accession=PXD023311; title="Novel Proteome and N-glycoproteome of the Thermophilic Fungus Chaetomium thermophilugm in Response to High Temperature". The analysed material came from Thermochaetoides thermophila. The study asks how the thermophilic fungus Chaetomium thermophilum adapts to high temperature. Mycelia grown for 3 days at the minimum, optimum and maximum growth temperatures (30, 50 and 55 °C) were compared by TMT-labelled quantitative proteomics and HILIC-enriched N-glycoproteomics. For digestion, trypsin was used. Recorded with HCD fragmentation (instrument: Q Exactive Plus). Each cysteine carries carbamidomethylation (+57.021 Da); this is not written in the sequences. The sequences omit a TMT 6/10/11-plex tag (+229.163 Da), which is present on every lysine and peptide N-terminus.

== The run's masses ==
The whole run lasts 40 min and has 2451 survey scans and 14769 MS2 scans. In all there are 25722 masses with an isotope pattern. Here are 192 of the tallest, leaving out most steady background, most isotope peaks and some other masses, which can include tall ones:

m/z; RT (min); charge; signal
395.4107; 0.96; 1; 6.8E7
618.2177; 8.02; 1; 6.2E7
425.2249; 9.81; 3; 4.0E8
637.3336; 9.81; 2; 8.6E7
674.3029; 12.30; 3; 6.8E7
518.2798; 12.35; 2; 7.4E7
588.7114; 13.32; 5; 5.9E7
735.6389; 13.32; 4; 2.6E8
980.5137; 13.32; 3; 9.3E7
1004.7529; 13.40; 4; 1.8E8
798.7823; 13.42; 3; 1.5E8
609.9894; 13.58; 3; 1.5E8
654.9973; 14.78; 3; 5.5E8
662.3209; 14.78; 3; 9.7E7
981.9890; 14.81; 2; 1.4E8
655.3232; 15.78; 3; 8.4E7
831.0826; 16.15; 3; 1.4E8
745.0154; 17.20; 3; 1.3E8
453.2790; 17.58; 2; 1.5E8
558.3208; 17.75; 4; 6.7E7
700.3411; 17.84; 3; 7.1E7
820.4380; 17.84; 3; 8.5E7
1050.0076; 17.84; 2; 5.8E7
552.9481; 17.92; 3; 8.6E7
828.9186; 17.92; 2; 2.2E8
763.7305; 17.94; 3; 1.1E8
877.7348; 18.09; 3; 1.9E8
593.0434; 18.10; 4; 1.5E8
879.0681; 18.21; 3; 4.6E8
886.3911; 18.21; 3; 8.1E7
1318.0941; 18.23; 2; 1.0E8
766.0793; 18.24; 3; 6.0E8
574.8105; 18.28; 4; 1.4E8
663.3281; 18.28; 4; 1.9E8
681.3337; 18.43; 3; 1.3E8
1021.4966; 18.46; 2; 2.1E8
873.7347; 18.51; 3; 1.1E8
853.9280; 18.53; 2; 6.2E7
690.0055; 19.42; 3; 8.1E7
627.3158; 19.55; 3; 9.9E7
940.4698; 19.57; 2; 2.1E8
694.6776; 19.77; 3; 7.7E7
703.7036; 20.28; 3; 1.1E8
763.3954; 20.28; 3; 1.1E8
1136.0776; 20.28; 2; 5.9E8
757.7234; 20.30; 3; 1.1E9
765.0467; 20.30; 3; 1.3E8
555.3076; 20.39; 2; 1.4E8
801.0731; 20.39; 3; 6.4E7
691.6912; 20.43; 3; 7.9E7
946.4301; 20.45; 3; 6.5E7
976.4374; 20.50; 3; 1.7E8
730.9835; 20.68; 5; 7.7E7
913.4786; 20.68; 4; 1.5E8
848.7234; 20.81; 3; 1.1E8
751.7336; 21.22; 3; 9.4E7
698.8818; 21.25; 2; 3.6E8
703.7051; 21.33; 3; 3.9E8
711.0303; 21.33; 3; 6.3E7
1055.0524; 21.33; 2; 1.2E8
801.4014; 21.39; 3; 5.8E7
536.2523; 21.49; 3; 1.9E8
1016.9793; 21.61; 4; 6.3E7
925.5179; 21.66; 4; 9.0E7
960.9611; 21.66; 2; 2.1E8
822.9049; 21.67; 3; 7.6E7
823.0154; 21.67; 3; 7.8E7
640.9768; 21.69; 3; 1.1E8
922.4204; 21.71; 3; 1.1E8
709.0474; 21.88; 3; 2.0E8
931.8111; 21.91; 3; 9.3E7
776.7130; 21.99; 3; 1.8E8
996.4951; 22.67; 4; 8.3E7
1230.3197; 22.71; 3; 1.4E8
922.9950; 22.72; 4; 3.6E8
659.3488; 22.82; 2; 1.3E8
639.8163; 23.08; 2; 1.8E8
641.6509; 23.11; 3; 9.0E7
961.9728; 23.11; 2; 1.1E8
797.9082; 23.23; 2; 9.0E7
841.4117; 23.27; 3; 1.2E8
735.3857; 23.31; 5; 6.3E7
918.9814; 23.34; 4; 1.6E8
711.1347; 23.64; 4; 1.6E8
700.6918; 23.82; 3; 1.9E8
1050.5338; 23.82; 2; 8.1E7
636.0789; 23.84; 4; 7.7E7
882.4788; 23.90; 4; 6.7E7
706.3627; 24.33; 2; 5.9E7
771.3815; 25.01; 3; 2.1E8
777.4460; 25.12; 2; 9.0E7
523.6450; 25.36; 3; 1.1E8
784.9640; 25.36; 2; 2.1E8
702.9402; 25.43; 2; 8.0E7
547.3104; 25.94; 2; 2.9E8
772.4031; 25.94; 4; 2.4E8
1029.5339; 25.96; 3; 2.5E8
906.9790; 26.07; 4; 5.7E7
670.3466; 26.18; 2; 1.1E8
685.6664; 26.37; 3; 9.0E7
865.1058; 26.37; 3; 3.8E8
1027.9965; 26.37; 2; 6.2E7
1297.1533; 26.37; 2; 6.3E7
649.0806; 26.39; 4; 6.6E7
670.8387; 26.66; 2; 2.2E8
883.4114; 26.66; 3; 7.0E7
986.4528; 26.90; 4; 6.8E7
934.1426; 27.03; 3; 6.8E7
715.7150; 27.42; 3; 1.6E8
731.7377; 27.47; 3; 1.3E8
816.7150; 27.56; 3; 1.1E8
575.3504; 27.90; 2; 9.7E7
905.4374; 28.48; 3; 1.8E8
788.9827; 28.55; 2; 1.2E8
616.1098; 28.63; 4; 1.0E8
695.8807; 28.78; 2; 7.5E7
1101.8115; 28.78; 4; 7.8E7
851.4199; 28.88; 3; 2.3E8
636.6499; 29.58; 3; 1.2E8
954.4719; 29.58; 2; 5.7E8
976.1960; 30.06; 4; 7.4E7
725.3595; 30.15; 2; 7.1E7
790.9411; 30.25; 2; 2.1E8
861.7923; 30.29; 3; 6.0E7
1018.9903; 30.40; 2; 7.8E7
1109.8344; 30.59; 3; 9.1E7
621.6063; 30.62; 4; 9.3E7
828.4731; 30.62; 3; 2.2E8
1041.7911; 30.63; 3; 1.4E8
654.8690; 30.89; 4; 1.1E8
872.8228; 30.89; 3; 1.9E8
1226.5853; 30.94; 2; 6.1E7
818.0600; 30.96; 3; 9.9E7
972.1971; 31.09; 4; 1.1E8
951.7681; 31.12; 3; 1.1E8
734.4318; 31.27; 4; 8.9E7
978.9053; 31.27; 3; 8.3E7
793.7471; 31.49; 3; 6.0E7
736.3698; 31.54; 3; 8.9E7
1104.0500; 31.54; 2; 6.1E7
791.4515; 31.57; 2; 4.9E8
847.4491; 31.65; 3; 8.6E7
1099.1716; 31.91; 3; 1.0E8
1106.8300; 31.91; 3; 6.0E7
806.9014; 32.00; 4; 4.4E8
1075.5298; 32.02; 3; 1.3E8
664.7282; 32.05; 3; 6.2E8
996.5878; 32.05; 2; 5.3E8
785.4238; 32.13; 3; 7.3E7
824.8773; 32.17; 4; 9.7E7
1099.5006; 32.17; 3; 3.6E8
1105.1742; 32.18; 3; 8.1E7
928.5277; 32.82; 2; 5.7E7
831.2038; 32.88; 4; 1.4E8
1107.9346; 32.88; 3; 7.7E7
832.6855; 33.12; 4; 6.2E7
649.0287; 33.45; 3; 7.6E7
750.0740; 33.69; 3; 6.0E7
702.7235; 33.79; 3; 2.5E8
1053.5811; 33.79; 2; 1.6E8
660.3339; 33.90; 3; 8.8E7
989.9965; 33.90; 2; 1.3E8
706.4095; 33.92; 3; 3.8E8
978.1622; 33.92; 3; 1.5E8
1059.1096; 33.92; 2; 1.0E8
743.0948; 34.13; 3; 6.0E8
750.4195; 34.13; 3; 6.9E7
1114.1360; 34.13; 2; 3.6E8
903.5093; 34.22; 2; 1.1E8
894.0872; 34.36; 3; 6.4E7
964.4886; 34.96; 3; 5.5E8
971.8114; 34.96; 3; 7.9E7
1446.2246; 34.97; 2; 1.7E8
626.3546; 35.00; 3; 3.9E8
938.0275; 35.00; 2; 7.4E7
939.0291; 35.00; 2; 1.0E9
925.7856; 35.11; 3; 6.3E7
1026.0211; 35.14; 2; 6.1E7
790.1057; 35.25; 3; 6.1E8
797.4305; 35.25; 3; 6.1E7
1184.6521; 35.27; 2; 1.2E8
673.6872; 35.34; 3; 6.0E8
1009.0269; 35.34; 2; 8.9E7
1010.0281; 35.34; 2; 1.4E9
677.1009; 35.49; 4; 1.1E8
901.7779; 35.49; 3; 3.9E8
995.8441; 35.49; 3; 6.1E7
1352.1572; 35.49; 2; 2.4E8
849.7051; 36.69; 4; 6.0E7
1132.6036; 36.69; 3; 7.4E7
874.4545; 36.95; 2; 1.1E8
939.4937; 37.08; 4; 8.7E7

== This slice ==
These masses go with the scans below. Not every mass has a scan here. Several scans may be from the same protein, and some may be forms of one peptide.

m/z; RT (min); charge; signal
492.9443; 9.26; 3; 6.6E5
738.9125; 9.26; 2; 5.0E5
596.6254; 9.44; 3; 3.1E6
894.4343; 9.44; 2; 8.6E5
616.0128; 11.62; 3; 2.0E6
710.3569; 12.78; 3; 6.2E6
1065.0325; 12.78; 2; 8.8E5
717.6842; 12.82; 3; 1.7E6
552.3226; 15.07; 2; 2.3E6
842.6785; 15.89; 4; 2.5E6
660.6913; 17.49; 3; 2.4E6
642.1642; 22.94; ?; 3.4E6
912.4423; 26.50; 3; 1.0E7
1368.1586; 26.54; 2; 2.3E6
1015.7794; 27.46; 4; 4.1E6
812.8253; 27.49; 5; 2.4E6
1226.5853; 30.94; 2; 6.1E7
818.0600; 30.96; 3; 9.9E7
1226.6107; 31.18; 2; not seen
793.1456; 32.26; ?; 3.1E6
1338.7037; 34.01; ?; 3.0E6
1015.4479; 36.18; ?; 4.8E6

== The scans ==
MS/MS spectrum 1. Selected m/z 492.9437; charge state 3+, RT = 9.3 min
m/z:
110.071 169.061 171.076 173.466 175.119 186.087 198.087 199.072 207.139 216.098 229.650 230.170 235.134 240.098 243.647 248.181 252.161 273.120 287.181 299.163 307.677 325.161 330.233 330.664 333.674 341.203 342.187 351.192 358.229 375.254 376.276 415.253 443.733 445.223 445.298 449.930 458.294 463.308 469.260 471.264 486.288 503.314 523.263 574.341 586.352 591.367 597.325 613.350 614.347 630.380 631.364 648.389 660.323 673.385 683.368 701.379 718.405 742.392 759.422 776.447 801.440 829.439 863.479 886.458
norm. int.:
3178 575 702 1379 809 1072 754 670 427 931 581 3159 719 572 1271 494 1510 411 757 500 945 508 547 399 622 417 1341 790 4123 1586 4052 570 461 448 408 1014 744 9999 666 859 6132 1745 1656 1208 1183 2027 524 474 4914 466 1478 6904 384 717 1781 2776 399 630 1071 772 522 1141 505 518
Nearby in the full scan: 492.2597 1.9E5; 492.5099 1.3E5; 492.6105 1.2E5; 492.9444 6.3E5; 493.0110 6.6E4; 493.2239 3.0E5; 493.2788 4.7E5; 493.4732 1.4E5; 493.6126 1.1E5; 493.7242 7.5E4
Explained peaks: 376.28 [y1 +K], 463.31 [y2 +S], 591.37 [y3 +Q], 648.39 [y4 +G], 776.45 [y5 +Q], 863.48 [y6 +S], 358.23 [b1 +Q], 486.29 [b2 +Q], 614.35 [b3 +Q], 701.38 [b4 +S], 829.44 [b5 +Q], 886.46 [b6 +G], 445.30 [y2-H2O], 574.34 [y3-NH3], 287.18 [y3-H2O(2+)], 630.38 [y4-H2O], 631.36 [y4-NH3], 759.42 [y5-NH3], 469.26 [b2-NH3], 597.33 [b3-NH3], 683.37 [b4-H2O], 330.23 [a1], 458.29 [a2], 586.35 [a3], 673.39 [a4], 801.44 [a5], 186.09 [internal-QG], 198.09 [internal-QS-H2O], 216.10 [internal-QS], 273.12 [internal-SQG], 230.17 [intact tag]
Suggested sequence: QQQSQGQSK (confident, 99%)

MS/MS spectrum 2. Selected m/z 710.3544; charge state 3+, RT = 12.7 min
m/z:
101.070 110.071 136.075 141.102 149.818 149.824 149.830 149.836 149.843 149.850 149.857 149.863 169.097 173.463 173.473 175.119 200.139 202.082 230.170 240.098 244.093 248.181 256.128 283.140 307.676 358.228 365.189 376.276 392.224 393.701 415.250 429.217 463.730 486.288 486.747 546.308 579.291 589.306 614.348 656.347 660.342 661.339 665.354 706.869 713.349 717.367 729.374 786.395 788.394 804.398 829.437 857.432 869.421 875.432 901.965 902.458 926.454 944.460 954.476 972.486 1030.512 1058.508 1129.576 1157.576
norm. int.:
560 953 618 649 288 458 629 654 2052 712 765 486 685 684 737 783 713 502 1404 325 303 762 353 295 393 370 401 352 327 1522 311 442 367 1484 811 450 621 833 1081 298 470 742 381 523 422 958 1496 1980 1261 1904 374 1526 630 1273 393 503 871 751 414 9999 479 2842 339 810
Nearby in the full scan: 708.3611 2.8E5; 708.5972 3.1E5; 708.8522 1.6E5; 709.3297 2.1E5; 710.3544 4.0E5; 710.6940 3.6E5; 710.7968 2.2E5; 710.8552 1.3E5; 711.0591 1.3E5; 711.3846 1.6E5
Explained peaks: 175.12 [y1 +R], 589.31 [y6], 660.34 [y7 +A], 717.37 [y8 +G], 804.40 [y9 +S], 875.43 [y10 +A], 972.49 [y11 +P], 486.75 [y11(2+)], 358.23 [b1 +Q], 415.25 [b2 +G], 486.29 [b3 +A], 614.35 [b4 +Q], 729.37 [b5 +D], 786.40 [b6 +G], 857.43 [b7 +A], 944.46 [b8 +S], 1058.51 [b9 +N], 1157.58 [b10 +V], 393.70 [y9-H2O(2+)], 429.22 [y10-H2O(2+)], 954.48 [y11-H2O], 926.45 [b8-H2O], 829.44 [a7], 1030.51 [a9], 1129.58 [a10], 141.10 [internal-PA-CO], 169.10 [internal-PA], 202.08 [internal-SN], 244.09 [internal-QD], 256.13 [internal-PAS], 101.07 [imm(Q)], 230.17 [intact tag]
Suggested sequence: QGAQDGASNVPASGAGATNAR (confident, 99%)

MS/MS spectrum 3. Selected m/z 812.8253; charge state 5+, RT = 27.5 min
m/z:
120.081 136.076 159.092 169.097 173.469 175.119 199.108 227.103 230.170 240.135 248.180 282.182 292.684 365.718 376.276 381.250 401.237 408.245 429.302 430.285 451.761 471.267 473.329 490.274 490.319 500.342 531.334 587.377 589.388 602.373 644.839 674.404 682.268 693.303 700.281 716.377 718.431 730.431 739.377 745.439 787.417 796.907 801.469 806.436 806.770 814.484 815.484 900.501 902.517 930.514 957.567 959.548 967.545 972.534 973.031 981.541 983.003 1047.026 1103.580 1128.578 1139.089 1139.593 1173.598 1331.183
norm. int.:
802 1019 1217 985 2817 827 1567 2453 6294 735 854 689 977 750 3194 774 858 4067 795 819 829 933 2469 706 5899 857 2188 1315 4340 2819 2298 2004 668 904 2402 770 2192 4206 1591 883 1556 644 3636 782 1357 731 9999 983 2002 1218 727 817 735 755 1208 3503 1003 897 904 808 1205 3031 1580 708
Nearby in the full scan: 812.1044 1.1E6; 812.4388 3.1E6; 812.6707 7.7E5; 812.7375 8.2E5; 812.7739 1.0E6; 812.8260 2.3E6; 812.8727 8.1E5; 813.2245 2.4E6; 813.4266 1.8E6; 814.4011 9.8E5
Explained peaks: 376.28 [y1 +K], 490.32 [y2 +N], 589.39 [y3 +V], 718.43 [y4 +E], 815.48 [y5 +P], 408.25 [y5(2+)], 930.51 [y6 +D], 1173.60 [y9 +GDA], 430.29 [b2 +SL], 531.33 [b3 +T], 602.37 [b4 +A], 730.43 [b5 +Q], 801.47 [b6 +A], 902.52 [b7 +T], 959.55 [b8 +G], 1103.58 [b10 +GS], 981.54 [b17(2+)], 1331.18 [b24(2+)], 972.53 [b17-H2O(2+)], 973.03 [b17-NH3(2+)], 169.10 [internal-PA], 199.11 [internal-PE-CO], 227.10 [internal-PE], 240.14 [internal-PAA], 429.30 [internal-AK], 500.34 [internal-AAK], 587.38 [internal-SAAK], 230.17 [intact tag]
Suggested sequence: SLTAQATGGSNASSAAKPAATEDDLLGDADPEVNK (confident, 99%)

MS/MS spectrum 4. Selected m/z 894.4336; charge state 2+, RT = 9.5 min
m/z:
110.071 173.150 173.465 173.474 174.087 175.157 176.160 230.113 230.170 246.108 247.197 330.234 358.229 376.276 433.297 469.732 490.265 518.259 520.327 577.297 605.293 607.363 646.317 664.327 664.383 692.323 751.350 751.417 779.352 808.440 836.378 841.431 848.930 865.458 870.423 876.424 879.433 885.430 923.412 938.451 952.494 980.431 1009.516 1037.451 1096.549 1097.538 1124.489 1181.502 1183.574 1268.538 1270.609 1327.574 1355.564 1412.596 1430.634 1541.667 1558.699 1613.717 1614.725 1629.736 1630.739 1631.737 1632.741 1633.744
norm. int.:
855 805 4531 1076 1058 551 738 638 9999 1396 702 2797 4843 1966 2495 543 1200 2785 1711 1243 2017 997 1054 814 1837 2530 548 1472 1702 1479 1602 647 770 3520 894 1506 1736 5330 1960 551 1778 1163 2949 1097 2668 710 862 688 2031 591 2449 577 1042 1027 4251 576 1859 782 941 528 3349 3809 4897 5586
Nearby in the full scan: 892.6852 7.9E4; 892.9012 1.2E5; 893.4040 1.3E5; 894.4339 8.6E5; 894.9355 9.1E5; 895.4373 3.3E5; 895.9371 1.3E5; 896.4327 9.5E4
Explained peaks: 376.28 [y1 +K], 433.30 [y2 +G], 520.33 [y3 +S], 607.36 [y4 +S], 664.38 [y5 +G], 751.42 [y6 +S], 808.44 [y7 +G], 865.46 [y8 +G], 952.49 [y9 +S], 1009.52 [y10 +G], 1096.55 [y11 +S], 1183.57 [y12 +S], 1270.61 [y13 +S], 1430.63 [y14 +C], 358.23 [b1 +Q], 518.26 [b2 +C], 605.29 [b3 +S], 692.32 [b4 +S], 779.35 [b5 +S], 836.38 [b6 +G], 923.41 [b7 +S], 980.43 [b8 +G], 1037.45 [b9 +G], 1124.49 [b10 +S], 1181.50 [b11 +G], 1268.54 [b12 +S], 1355.56 [b13 +S], 1412.60 [b14 +G], 330.23 [a1], 490.27 [a2], 577.30 [a3], 664.33 [a4], 1327.57 [a13], 885.43 [precursor-H2O(2+)], 230.17 [intact tag]
Suggested sequence: QCSSSGSGGSGSSGK (confident, 99%)

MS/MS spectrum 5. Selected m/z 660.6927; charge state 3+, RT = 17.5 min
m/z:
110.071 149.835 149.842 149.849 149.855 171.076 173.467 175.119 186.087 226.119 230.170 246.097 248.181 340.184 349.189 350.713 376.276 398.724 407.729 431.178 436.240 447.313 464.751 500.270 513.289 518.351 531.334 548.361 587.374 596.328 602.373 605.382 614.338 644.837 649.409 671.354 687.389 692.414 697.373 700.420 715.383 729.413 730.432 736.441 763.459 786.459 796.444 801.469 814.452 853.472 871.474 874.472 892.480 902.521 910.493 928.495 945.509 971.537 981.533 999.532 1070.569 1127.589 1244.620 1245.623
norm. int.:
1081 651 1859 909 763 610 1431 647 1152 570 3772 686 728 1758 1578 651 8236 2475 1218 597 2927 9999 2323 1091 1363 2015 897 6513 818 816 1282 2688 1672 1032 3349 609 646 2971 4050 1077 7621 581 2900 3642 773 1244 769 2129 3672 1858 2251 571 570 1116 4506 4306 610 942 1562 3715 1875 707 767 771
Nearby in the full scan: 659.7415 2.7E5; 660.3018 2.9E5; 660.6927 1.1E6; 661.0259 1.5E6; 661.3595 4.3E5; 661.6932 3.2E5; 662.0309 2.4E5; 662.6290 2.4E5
Relative to scan 3, the neutral mass is about 2080.03 Da lighter. Shared peaks include that scan's b3, b4, b5, b6, b7 and y1.
Explained peaks: 376.28 [y1 +K], 447.31 [y2 +A], 518.35 [y3 +A], 605.38 [y4 +S], 692.41 [y5 +S], 763.46 [y6 +A], 531.33 [b3 +SLT], 602.37 [b4 +A], 730.43 [b5 +Q], 801.47 [b6 +A], 902.52 [b7 +T], 587.37 [y4-H2O], 999.53 [b9-NH3], 230.17 [intact tag]
Suggested sequence: SLTAQATGGSNASSAAK (confident, 99%)

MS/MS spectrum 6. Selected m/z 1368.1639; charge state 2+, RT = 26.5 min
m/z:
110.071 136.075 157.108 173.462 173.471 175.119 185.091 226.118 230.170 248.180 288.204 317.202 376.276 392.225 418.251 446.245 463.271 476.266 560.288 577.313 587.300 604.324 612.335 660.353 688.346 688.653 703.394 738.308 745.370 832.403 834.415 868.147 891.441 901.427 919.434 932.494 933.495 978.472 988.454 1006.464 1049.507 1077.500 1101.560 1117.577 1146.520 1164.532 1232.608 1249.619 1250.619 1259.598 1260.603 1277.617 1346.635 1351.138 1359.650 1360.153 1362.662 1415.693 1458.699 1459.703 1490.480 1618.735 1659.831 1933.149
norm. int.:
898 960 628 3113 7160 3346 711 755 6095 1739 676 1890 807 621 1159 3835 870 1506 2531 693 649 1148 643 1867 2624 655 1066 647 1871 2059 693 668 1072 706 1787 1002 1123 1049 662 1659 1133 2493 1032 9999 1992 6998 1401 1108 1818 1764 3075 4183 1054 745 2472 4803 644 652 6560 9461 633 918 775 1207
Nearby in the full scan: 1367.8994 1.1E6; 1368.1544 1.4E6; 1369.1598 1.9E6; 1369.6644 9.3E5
Explained peaks: 175.12 [y1 +R], 288.20 [y2 +L], 476.27 [y4 +GM], 604.32 [y5 +Q], 703.39 [y6 +V], 932.49 [y8 +QT], 1117.58 [y10 +GQ], 1232.61 [y11 +D], 1458.70 [y13 +PE], 317.20 [b1 +S], 446.25 [b2 +E], 560.29 [b3 +N], 688.35 [b4 +Q], 745.37 [b5 +G], 832.40 [b6 +S], 919.43 [b7 +S], 1006.46 [b8 +S], 1077.50 [b9 +A], 1164.53 [b10 +S], 1277.62 [b11 +I], 1618.74 [b14 +PED], 157.11 [y1-H2O], 587.30 [y5-NH3], 901.43 [b7-H2O], 988.45 [b8-H2O], 1146.52 [b10-H2O], 1259.60 [b11-H2O], 1260.60 [b11-NH3], 418.25 [a2], 660.35 [a4], 891.44 [a7], 978.47 [a8], 1049.51 [a9], 1249.62 [a11], 1359.65 [precursor-NH3(2+)], 230.17 [intact tag], 933.50 [y8 M+1], 1360.15 [precursor-NH3(2+) M+1], 1459.70 [y13 M+1]
Suggested sequence: SENQGSSSASIPEDGQQTVQGMLR (confident, 99%)

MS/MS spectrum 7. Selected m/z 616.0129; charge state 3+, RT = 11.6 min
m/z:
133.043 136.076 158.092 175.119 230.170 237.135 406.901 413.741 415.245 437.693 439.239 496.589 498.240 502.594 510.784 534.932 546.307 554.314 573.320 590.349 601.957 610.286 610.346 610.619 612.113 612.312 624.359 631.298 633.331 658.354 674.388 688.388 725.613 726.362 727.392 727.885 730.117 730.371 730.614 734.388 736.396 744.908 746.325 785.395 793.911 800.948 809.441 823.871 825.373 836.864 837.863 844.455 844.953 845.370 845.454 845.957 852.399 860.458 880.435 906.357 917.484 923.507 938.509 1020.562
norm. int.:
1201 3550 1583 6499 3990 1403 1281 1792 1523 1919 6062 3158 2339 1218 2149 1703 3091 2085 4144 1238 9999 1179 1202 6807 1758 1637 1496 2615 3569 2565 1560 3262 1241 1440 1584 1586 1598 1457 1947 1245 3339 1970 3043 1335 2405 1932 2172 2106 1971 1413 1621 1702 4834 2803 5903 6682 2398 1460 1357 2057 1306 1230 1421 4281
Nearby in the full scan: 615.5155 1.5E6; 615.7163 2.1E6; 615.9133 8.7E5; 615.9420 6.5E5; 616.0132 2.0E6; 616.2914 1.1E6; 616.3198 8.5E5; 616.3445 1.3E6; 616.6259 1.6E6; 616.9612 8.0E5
Explained peaks: 175.12 [y1 +R], 727.39 [y6], 923.51 [y8 +PV], 744.91 [y13(2+)], 573.32 [b3 +QSQ], 413.74 [b5(2+) +PR], 624.36 [b9(2+)], 688.39 [b10(2+) +Q], 800.95 [b12(2+) +PQ], 158.09 [y1-NH3], 736.40 [y13-NH3(2+)], 809.44 [b5-NH3], 610.35 [precursor-NH3(3+)], 230.17 [intact tag]
Suggested sequence: QSQPRPPVQQPQAR (confident, 99%)

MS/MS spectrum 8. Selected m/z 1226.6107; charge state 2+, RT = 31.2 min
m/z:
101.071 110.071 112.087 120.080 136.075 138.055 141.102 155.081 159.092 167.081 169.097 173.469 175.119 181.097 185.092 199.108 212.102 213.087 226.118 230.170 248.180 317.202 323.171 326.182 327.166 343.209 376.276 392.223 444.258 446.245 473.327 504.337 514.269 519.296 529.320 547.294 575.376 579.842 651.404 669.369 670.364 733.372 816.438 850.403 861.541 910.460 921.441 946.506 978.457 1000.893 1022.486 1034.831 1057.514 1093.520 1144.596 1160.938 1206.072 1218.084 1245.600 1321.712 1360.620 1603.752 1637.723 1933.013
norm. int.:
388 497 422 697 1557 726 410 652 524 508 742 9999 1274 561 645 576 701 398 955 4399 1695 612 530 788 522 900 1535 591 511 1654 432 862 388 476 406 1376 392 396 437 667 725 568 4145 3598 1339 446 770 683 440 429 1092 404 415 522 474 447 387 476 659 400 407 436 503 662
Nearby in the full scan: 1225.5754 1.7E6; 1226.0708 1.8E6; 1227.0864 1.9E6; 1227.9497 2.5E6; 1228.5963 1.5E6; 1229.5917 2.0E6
Explained peaks: 175.12 [y1 +R], 343.21 [y3 +PA], 444.26 [y4 +T], 669.37 [y6 +PQ], 816.44 [y7 +F], 1245.60 [y10 +QWD], 1360.62 [y11 +N(deam)], 1603.75 [y14 +ATA], 317.20 [b1 +S], 446.25 [b2 +E], 547.29 [b3 +T], 733.37 [b4 +W], 326.18 [y3-NH3], 850.40 [y15-H2O(2+)], 519.30 [a3], 327.17 [internal-PQT], 101.07 [imm(Q)], 112.09 [imm(R-NH3)], 120.08 [imm(F)], 159.09 [imm(W)], 230.17 [intact tag]
Suggested sequence: SETWNATAN(deam)QWDFPQTPAR at M+2 (likely, 75%); SETWNATANQWDFPQTPAR at M+3 (unlikely, 10%)

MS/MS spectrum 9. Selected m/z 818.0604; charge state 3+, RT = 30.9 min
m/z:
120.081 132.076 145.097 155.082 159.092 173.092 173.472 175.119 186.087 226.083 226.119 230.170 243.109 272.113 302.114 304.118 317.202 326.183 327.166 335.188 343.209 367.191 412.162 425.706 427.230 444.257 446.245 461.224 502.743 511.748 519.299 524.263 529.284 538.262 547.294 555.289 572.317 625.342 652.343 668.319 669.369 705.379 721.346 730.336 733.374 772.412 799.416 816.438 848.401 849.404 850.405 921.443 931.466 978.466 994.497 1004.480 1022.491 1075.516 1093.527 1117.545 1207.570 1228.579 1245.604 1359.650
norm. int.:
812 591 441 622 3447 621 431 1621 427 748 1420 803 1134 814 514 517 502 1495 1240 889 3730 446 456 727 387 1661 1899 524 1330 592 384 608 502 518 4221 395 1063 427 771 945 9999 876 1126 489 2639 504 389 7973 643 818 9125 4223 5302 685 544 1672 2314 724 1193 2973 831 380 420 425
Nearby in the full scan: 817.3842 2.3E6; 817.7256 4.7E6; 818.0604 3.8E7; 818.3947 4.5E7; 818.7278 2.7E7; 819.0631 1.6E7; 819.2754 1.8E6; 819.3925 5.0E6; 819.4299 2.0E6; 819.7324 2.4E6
Explained peaks: 175.12 [y1 +R], 343.21 [y3 +PA], 444.26 [y4 +T], 572.32 [y5 +Q], 669.37 [y6 +P], 335.19 [y6(2+)], 816.44 [y7 +F], 931.47 [y8 +D], 1117.55 [y9 +W], 1245.60 [y10 +Q], 1359.65 [y11 +N], 317.20 [b1 +S], 446.25 [b2 +E], 547.29 [b3 +T], 733.37 [b4 +W], 848.40 [b5 +N(deam)], 326.18 [y3-NH3], 427.23 [y4-NH3], 555.29 [y5-NH3], 652.34 [y6-NH3], 799.42 [y7-NH3], 1228.58 [y10-NH3], 850.41 [y15-H2O(2+)], 529.28 [b3-H2O], 519.30 [a3], 705.38 [a4], 145.10 [internal-AT-CO], 155.08 [internal-AT-H2O], 173.09 [internal-AT], 186.09 [internal-AN], 226.12 [internal-PQ], 243.11 [internal-NQ], 302.11 [internal-WN(deam)], 327.17 [internal-PQT], 120.08 [imm(F)], 159.09 [imm(W)], 230.17 [intact tag], 849.40 [b5 M+1]
Suggested sequence: SETWN(deam)ATANQWDFPQTPAR at M+2 (probable, 90%)

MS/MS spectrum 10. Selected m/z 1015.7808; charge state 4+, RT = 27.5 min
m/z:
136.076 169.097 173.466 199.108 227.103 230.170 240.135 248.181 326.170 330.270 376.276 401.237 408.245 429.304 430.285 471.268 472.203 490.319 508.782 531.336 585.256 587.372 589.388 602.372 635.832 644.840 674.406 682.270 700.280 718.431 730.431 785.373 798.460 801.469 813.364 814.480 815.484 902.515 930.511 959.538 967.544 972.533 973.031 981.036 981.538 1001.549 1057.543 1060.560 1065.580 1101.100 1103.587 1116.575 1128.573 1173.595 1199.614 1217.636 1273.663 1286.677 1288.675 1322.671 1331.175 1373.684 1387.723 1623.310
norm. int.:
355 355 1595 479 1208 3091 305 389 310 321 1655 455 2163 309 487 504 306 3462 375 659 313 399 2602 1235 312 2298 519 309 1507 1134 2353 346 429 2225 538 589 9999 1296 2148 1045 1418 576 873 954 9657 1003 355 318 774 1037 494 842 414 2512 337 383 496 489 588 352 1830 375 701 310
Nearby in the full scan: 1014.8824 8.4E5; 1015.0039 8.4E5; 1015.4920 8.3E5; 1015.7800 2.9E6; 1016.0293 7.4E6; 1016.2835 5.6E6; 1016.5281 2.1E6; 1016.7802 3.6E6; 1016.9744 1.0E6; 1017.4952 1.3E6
Same neutral mass as scan 3, in a different charge state and at about the same time. The peaks in common include scan 3's y1, y2, y3, y4, y5, y5(2+), y6 and y9.
Explained peaks: 376.28 [y1 +K], 490.32 [y2 +N], 589.39 [y3 +V], 718.43 [y4 +E], 815.48 [y5 +P], 408.25 [y5(2+)], 930.51 [y6 +D], 1001.55 [y7 +A], 1116.58 [y8 +D], 1173.60 [y9 +G], 1286.68 [y10 +L], 430.29 [b2 +SL], 531.34 [b3 +T], 602.37 [b4 +A], 730.43 [b5 +Q], 801.47 [b6 +A], 902.52 [b7 +T], 959.54 [b8 +G], 1103.59 [b10 +GS], 1217.64 [b11 +N], 1288.68 [b12 +A], 981.54 [b17(2+)], 1065.58 [b19(2+) +PA], 1101.10 [b20(2+) +A], 1273.66 [b23(2+) +TED], 1331.18 [b24(2+) +D], 1387.72 [b25(2+) +L], 1623.31 [b30(2+)], 798.46 [y5-NH3], 1199.61 [b11-H2O], 972.53 [b17-H2O(2+)], 973.03 [b17-NH3(2+)], 1322.67 [b24-NH3(2+)], 169.10 [internal-PA], 199.11 [internal-PE-CO], 227.10 [internal-PE], 240.14 [internal-PAA], 326.17 [internal-PEV], 429.30 [internal-AK], 585.26 [internal-PAATED], 587.37 [internal-SAAK], 230.17 [intact tag]
Suggested sequence: SLTAQATGGSNASSAAKPAATEDDLLGDADPEVNK (confident, 99%)

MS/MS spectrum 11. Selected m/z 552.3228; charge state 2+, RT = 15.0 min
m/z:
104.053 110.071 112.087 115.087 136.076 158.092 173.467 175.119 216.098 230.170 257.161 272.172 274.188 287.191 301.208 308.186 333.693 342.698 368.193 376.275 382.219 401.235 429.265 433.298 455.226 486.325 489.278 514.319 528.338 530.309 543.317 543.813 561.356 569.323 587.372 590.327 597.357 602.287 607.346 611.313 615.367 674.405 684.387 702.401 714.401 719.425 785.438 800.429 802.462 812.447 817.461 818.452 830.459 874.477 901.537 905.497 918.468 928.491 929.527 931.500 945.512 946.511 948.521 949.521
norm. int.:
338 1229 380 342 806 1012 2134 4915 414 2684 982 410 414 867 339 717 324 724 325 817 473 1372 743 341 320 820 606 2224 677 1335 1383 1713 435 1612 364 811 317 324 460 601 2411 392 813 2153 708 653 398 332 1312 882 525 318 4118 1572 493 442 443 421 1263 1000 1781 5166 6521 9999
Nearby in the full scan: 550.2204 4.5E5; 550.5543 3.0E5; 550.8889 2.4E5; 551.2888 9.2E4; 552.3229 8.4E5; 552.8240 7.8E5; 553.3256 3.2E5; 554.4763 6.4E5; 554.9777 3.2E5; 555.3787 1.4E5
Explained peaks: 175.12 [y1 +R], 274.19 [y2 +V], 489.28 [y4 +SQ], 590.33 [y5 +T], 817.46 [y7 +NL], 287.19 [b1 +G], 401.24 [b2 +N], 514.32 [b3 +L], 615.37 [b4 +T], 702.40 [b5 +S], 830.46 [b6 +Q], 929.53 [b7 +V], 158.09 [y1-NH3], 257.16 [y2-NH3], 800.43 [y7-NH3], 597.36 [b4-H2O], 684.39 [b5-H2O], 812.45 [b6-H2O], 486.33 [a3], 587.37 [a4], 674.41 [a5], 802.46 [a6], 901.54 [a7], 543.32 [precursor-H2O(2+)], 543.81 [precursor-NH3(2+)], 112.09 [imm(R-NH3)], 230.17 [intact tag]
Suggested sequence: GNLTSQVR (confident, 99%)

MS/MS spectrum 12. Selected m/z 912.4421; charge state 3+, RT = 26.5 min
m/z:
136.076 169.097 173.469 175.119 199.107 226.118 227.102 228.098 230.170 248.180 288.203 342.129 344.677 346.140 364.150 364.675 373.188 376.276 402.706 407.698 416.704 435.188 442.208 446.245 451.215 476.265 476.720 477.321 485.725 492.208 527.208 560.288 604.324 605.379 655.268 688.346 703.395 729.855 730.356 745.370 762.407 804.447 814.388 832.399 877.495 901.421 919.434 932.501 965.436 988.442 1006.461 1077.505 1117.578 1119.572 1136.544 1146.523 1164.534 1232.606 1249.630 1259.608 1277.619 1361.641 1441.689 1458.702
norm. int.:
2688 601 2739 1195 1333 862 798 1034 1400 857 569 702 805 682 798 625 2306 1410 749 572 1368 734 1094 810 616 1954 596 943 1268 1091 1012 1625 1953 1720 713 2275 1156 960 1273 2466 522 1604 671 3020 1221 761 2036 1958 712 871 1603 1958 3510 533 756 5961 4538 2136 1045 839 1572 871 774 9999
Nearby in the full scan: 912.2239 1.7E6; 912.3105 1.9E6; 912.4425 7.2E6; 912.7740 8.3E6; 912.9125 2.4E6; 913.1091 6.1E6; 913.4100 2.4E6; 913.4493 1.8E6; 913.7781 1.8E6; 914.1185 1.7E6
Same neutral mass as scan 6, in a different charge state and at about the same time. Recurring here: that scan's y2, y4, y5, y6, y8, y10, y11 and y13.
Explained peaks: 175.12 [y1 +R], 288.20 [y2 +L], 476.27 [y4 +GM], 604.32 [y5 +Q], 703.40 [y6 +V], 804.45 [y7 +T], 932.50 [y8 +Q], 1117.58 [y10 +GQ], 1232.61 [y11 +D], 1361.64 [y12 +E], 1458.70 [y13 +P], 729.86 [y13(2+)], 446.25 [b2 +SE], 560.29 [b3 +N], 688.35 [b4 +Q], 745.37 [b5 +G], 832.40 [b6 +S], 919.43 [b7 +S], 1006.46 [b8 +S], 1077.51 [b9 +A], 1164.53 [b10 +S], 1277.62 [b11 +I], 1136.54 [y22-H2O(2+)], 814.39 [b6-H2O], 901.42 [b7-H2O], 1146.52 [b10-H2O], 1259.61 [b11-H2O], 1249.63 [a11], 199.11 [internal-PE-CO], 227.10 [internal-PE], 342.13 [internal-PED], 527.21 [internal-PEDGQ], 655.27 [internal-PEDGQQ], 230.17 [intact tag], 730.36 [y13(2+) M+1]
Suggested sequence: SENQGSSSASIPEDGQQTVQGMLR (confident, 99%)

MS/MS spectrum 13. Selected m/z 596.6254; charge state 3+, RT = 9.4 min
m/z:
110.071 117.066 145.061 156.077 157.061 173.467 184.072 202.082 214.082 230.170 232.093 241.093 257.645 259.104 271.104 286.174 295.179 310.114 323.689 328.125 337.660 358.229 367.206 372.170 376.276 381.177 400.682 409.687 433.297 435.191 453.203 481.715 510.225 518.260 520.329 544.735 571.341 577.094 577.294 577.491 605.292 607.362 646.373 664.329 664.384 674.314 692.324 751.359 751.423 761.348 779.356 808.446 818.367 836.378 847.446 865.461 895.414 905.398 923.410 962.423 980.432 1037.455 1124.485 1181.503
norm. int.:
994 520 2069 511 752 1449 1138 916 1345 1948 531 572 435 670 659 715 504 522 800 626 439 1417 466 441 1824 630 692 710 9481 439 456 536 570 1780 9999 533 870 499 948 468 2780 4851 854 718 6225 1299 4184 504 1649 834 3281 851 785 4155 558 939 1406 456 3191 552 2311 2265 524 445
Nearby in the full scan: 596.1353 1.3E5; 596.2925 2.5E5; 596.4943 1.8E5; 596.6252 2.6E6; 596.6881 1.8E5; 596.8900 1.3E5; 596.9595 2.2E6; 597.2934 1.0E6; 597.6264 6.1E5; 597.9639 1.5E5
The same neutral mass as scan 4, in a different charge state and at about the same time. The peaks in common include scan 4's b10, b11, y1, y2, y3, y4, y5 and y8.
Explained peaks: 376.28 [y1 +K], 433.30 [y2 +G], 520.33 [y3 +S], 607.36 [y4 +S], 664.38 [y5 +G], 865.46 [y8 +GGS], 358.23 [b1 +Q], 518.26 [b2 +C], 605.29 [b3 +S], 692.32 [b4 +S], 779.36 [b5 +S], 836.38 [b6 +G], 923.41 [b7 +S], 980.43 [b8 +G], 1037.46 [b9 +G], 1124.49 [b10 +S], 1181.50 [b11 +G], 295.18 [y4-H2O(2+)], 646.37 [y5-H2O], 323.69 [y5-H2O(2+)], 367.21 [y6-H2O(2+)], 847.45 [y8-H2O], 674.31 [b4-H2O], 761.35 [b5-H2O], 818.37 [b6-H2O], 905.40 [b7-H2O], 962.42 [b8-H2O], 577.29 [a3], 664.33 [a4], 751.36 [a5], 895.41 [a7], 117.07 [internal-SG-CO], 145.06 [internal-SG], 184.07 [internal-GSG-H2O], 202.08 [internal-GSG], 214.08 [internal-SSG-H2O], 232.09 [internal-SSG], 259.10 [internal-GSGG], 230.17 [intact tag]
Suggested sequence: QCSSSGSGGSGSSGK (confident, 99%)

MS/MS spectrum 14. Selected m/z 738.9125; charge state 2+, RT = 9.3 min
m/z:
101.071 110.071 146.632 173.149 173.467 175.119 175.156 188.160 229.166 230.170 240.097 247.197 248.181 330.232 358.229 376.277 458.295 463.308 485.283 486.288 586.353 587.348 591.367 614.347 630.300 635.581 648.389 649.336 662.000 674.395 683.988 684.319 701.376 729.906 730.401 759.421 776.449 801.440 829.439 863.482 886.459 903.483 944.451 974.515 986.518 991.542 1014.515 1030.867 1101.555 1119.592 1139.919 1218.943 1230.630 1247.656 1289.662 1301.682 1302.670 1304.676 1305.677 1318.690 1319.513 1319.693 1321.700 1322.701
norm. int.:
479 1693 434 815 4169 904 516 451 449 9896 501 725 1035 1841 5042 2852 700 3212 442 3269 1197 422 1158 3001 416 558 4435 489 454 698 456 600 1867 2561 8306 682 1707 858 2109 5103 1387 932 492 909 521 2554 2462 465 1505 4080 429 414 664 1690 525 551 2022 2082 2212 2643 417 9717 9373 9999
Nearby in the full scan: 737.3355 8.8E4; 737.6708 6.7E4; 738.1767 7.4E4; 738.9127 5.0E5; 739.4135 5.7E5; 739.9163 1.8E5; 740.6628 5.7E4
The same neutral mass as scan 1, in a different charge state and at about the same time. The peaks in common include scan 1's b5, b6, y1, y2, y3, y4, y5 and y6.
Explained peaks: 376.28 [y1 +K], 463.31 [y2 +S], 591.37 [y3 +Q], 648.39 [y4 +G], 776.45 [y5 +Q], 863.48 [y6 +S], 991.54 [y7 +Q], 1119.59 [y8 +Q], 358.23 [b1 +Q], 486.29 [b2 +Q], 614.35 [b3 +Q], 701.38 [b4 +S], 829.44 [b5 +Q], 886.46 [b6 +G], 1014.52 [b7 +Q], 1101.56 [b8 +S], 759.42 [y5-NH3], 974.52 [y7-NH3], 330.23 [a1], 458.30 [a2], 586.35 [a3], 801.44 [a5], 986.52 [a7], 729.91 [precursor-H2O(2+)], 730.40 [precursor-NH3(2+)], 101.07 [imm(Q)], 230.17 [intact tag]
Suggested sequence: QQQSQGQSK (confident, 99%)

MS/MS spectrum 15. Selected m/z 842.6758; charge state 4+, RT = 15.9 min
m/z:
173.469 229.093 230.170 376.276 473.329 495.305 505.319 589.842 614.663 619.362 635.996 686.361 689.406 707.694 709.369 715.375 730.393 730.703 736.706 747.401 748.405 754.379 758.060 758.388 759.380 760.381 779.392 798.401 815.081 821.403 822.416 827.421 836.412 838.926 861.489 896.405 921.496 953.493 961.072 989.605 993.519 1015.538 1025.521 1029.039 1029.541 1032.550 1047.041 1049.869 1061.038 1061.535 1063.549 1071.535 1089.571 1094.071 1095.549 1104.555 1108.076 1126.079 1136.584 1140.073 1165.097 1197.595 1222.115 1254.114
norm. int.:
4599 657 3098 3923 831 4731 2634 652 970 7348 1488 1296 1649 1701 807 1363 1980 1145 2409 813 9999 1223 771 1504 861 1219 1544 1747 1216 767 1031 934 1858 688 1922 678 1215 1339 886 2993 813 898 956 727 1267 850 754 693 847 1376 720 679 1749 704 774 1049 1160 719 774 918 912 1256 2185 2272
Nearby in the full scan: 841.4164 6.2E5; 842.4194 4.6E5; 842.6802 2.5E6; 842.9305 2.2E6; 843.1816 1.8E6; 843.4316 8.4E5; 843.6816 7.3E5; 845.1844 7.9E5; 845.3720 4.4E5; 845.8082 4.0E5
Explained peaks: 376.28 [y1 +K], 505.32 [y2 +E], 619.36 [y3 +N], 748.41 [y4 +E], 861.49 [y5 +I], 1032.55 [y7 +GN], 1089.57 [y8 +G], 989.61 [b5], 495.31 [b5(2+)], 953.49 [b14(2+)], 636.00 [b14(3+)], 1025.52 [b16(2+) +SG], 1061.04 [b17(2+) +A], 707.69 [b17(3+)], 1104.56 [b18(2+) +S], 736.71 [b18(3+)], 1140.07 [b19(2+) +A], 760.38 [b19(3+)], 779.39 [b20(3+) +G], 798.40 [b21(3+) +G], 1254.11 [b22(2+) +N], 836.41 [b22(3+)], 730.39 [y4-H2O], 1095.55 [b18-H2O(2+)], 229.09 [internal-GGN], 230.17 [intact tag], 1061.54 [b17(2+) M+1]
Suggested sequence: KTSVN(deam)GSRPAM(ox)EGDSGASAGGNIENEK (probable, 95%)

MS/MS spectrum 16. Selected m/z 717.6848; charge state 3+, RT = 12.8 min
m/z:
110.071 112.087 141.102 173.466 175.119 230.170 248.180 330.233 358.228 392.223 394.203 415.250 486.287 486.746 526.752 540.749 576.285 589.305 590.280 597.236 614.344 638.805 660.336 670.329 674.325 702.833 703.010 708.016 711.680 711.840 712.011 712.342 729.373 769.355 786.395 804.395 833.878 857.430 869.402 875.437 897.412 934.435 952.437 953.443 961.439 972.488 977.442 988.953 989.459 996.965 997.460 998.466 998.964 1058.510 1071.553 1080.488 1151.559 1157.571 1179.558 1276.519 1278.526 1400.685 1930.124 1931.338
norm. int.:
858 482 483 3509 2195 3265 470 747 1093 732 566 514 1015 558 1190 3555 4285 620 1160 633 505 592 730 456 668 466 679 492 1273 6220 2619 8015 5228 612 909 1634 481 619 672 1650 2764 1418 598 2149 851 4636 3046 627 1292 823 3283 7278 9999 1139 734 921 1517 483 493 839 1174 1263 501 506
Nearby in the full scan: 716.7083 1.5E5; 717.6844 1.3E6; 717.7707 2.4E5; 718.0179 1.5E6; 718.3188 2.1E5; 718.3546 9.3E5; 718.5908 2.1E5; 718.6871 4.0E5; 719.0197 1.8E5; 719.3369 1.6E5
Explained peaks: no ion series assigned
Suggested sequence: no reliable match

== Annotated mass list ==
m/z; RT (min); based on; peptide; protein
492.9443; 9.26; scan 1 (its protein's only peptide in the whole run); QQQSQGQSK; Protein Zds1 C-terminal domain-containing protein (G0SAS0) (rests on one peptide)
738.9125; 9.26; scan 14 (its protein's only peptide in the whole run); QQQSQGQSK; Protein Zds1 C-terminal domain-containing protein (G0SAS0) (rests on one peptide)
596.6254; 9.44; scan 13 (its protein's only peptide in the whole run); QCSSSGSGGSGSSGK; SH3b domain-containing protein (G0SG36) (rests on one peptide)
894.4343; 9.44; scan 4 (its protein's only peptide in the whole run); QCSSSGSGGSGSSGK; SH3b domain-containing protein (G0SG36) (rests on one peptide)
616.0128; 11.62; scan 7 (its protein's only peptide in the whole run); QSQPRPPVQQPQAR; 75k gamma secalin (G0SGI8) (rests on one peptide)
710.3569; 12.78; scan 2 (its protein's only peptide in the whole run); QGAQDGASNVPASGAGATNAR; Putative pre-mRNA splicing protein (G0RZ02) (rests on one peptide)
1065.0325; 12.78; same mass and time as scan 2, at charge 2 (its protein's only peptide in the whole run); QGAQDGASNVPASGAGATNAR; Putative pre-mRNA splicing protein (G0RZ02) (rests on one peptide)
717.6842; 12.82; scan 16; no label; -
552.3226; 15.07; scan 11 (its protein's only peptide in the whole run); GNLTSQVR; Peptidyl-prolyl cis-trans isomerase (G0SBZ8) (rests on one peptide)
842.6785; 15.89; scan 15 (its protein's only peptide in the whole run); KTSVN(deam)GSRPAM(ox)EGDSGASAGGNIENEK; RNA polymerase II holoenzyme cyclin-like subunit (G0SBU3) (rests on one peptide)
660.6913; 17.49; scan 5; SLTAQATGGSNASSAAK; Putative calcium ion binding protein (G0S1Y0)
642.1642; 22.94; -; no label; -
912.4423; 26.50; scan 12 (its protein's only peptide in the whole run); SENQGSSSASIPEDGQQTVQGMLR; Putative ras guanyl-nucleotide exchange factor (G0RZ91) (rests on one peptide)
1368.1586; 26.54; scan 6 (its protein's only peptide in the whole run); SENQGSSSASIPEDGQQTVQGMLR; Putative ras guanyl-nucleotide exchange factor (G0RZ91) (rests on one peptide)
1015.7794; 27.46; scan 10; SLTAQATGGSNASSAAKPAATEDDLLGDADPEVNK; Putative calcium ion binding protein (G0S1Y0)
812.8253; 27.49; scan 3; SLTAQATGGSNASSAAKPAATEDDLLGDADPEVNK; Putative calcium ion binding protein (G0S1Y0)
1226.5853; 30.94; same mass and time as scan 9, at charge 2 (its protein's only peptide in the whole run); SETWN(deam)ATANQWDFPQTPAR at M+2; Putative cell wall protein (G0SFX7) (rests on one peptide)
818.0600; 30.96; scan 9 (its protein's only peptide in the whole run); SETWN(deam)ATANQWDFPQTPAR at M+2; Putative cell wall protein (G0SFX7) (rests on one peptide)
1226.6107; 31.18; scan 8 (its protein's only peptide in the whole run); SETWNATAN(deam)QWDFPQTPAR at M+2 (uncertain); Putative cell wall protein (G0SFX7) (rests on one peptide)
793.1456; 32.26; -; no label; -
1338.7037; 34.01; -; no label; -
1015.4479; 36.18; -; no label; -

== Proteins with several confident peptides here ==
- Scans 3, 5 and 10: 2 peptides of Putative calcium ion binding protein (CTHT_0015240, G0S1Y0, Chaetomium thermophilum). These scans cover residues 480-514 of its 1274 residues.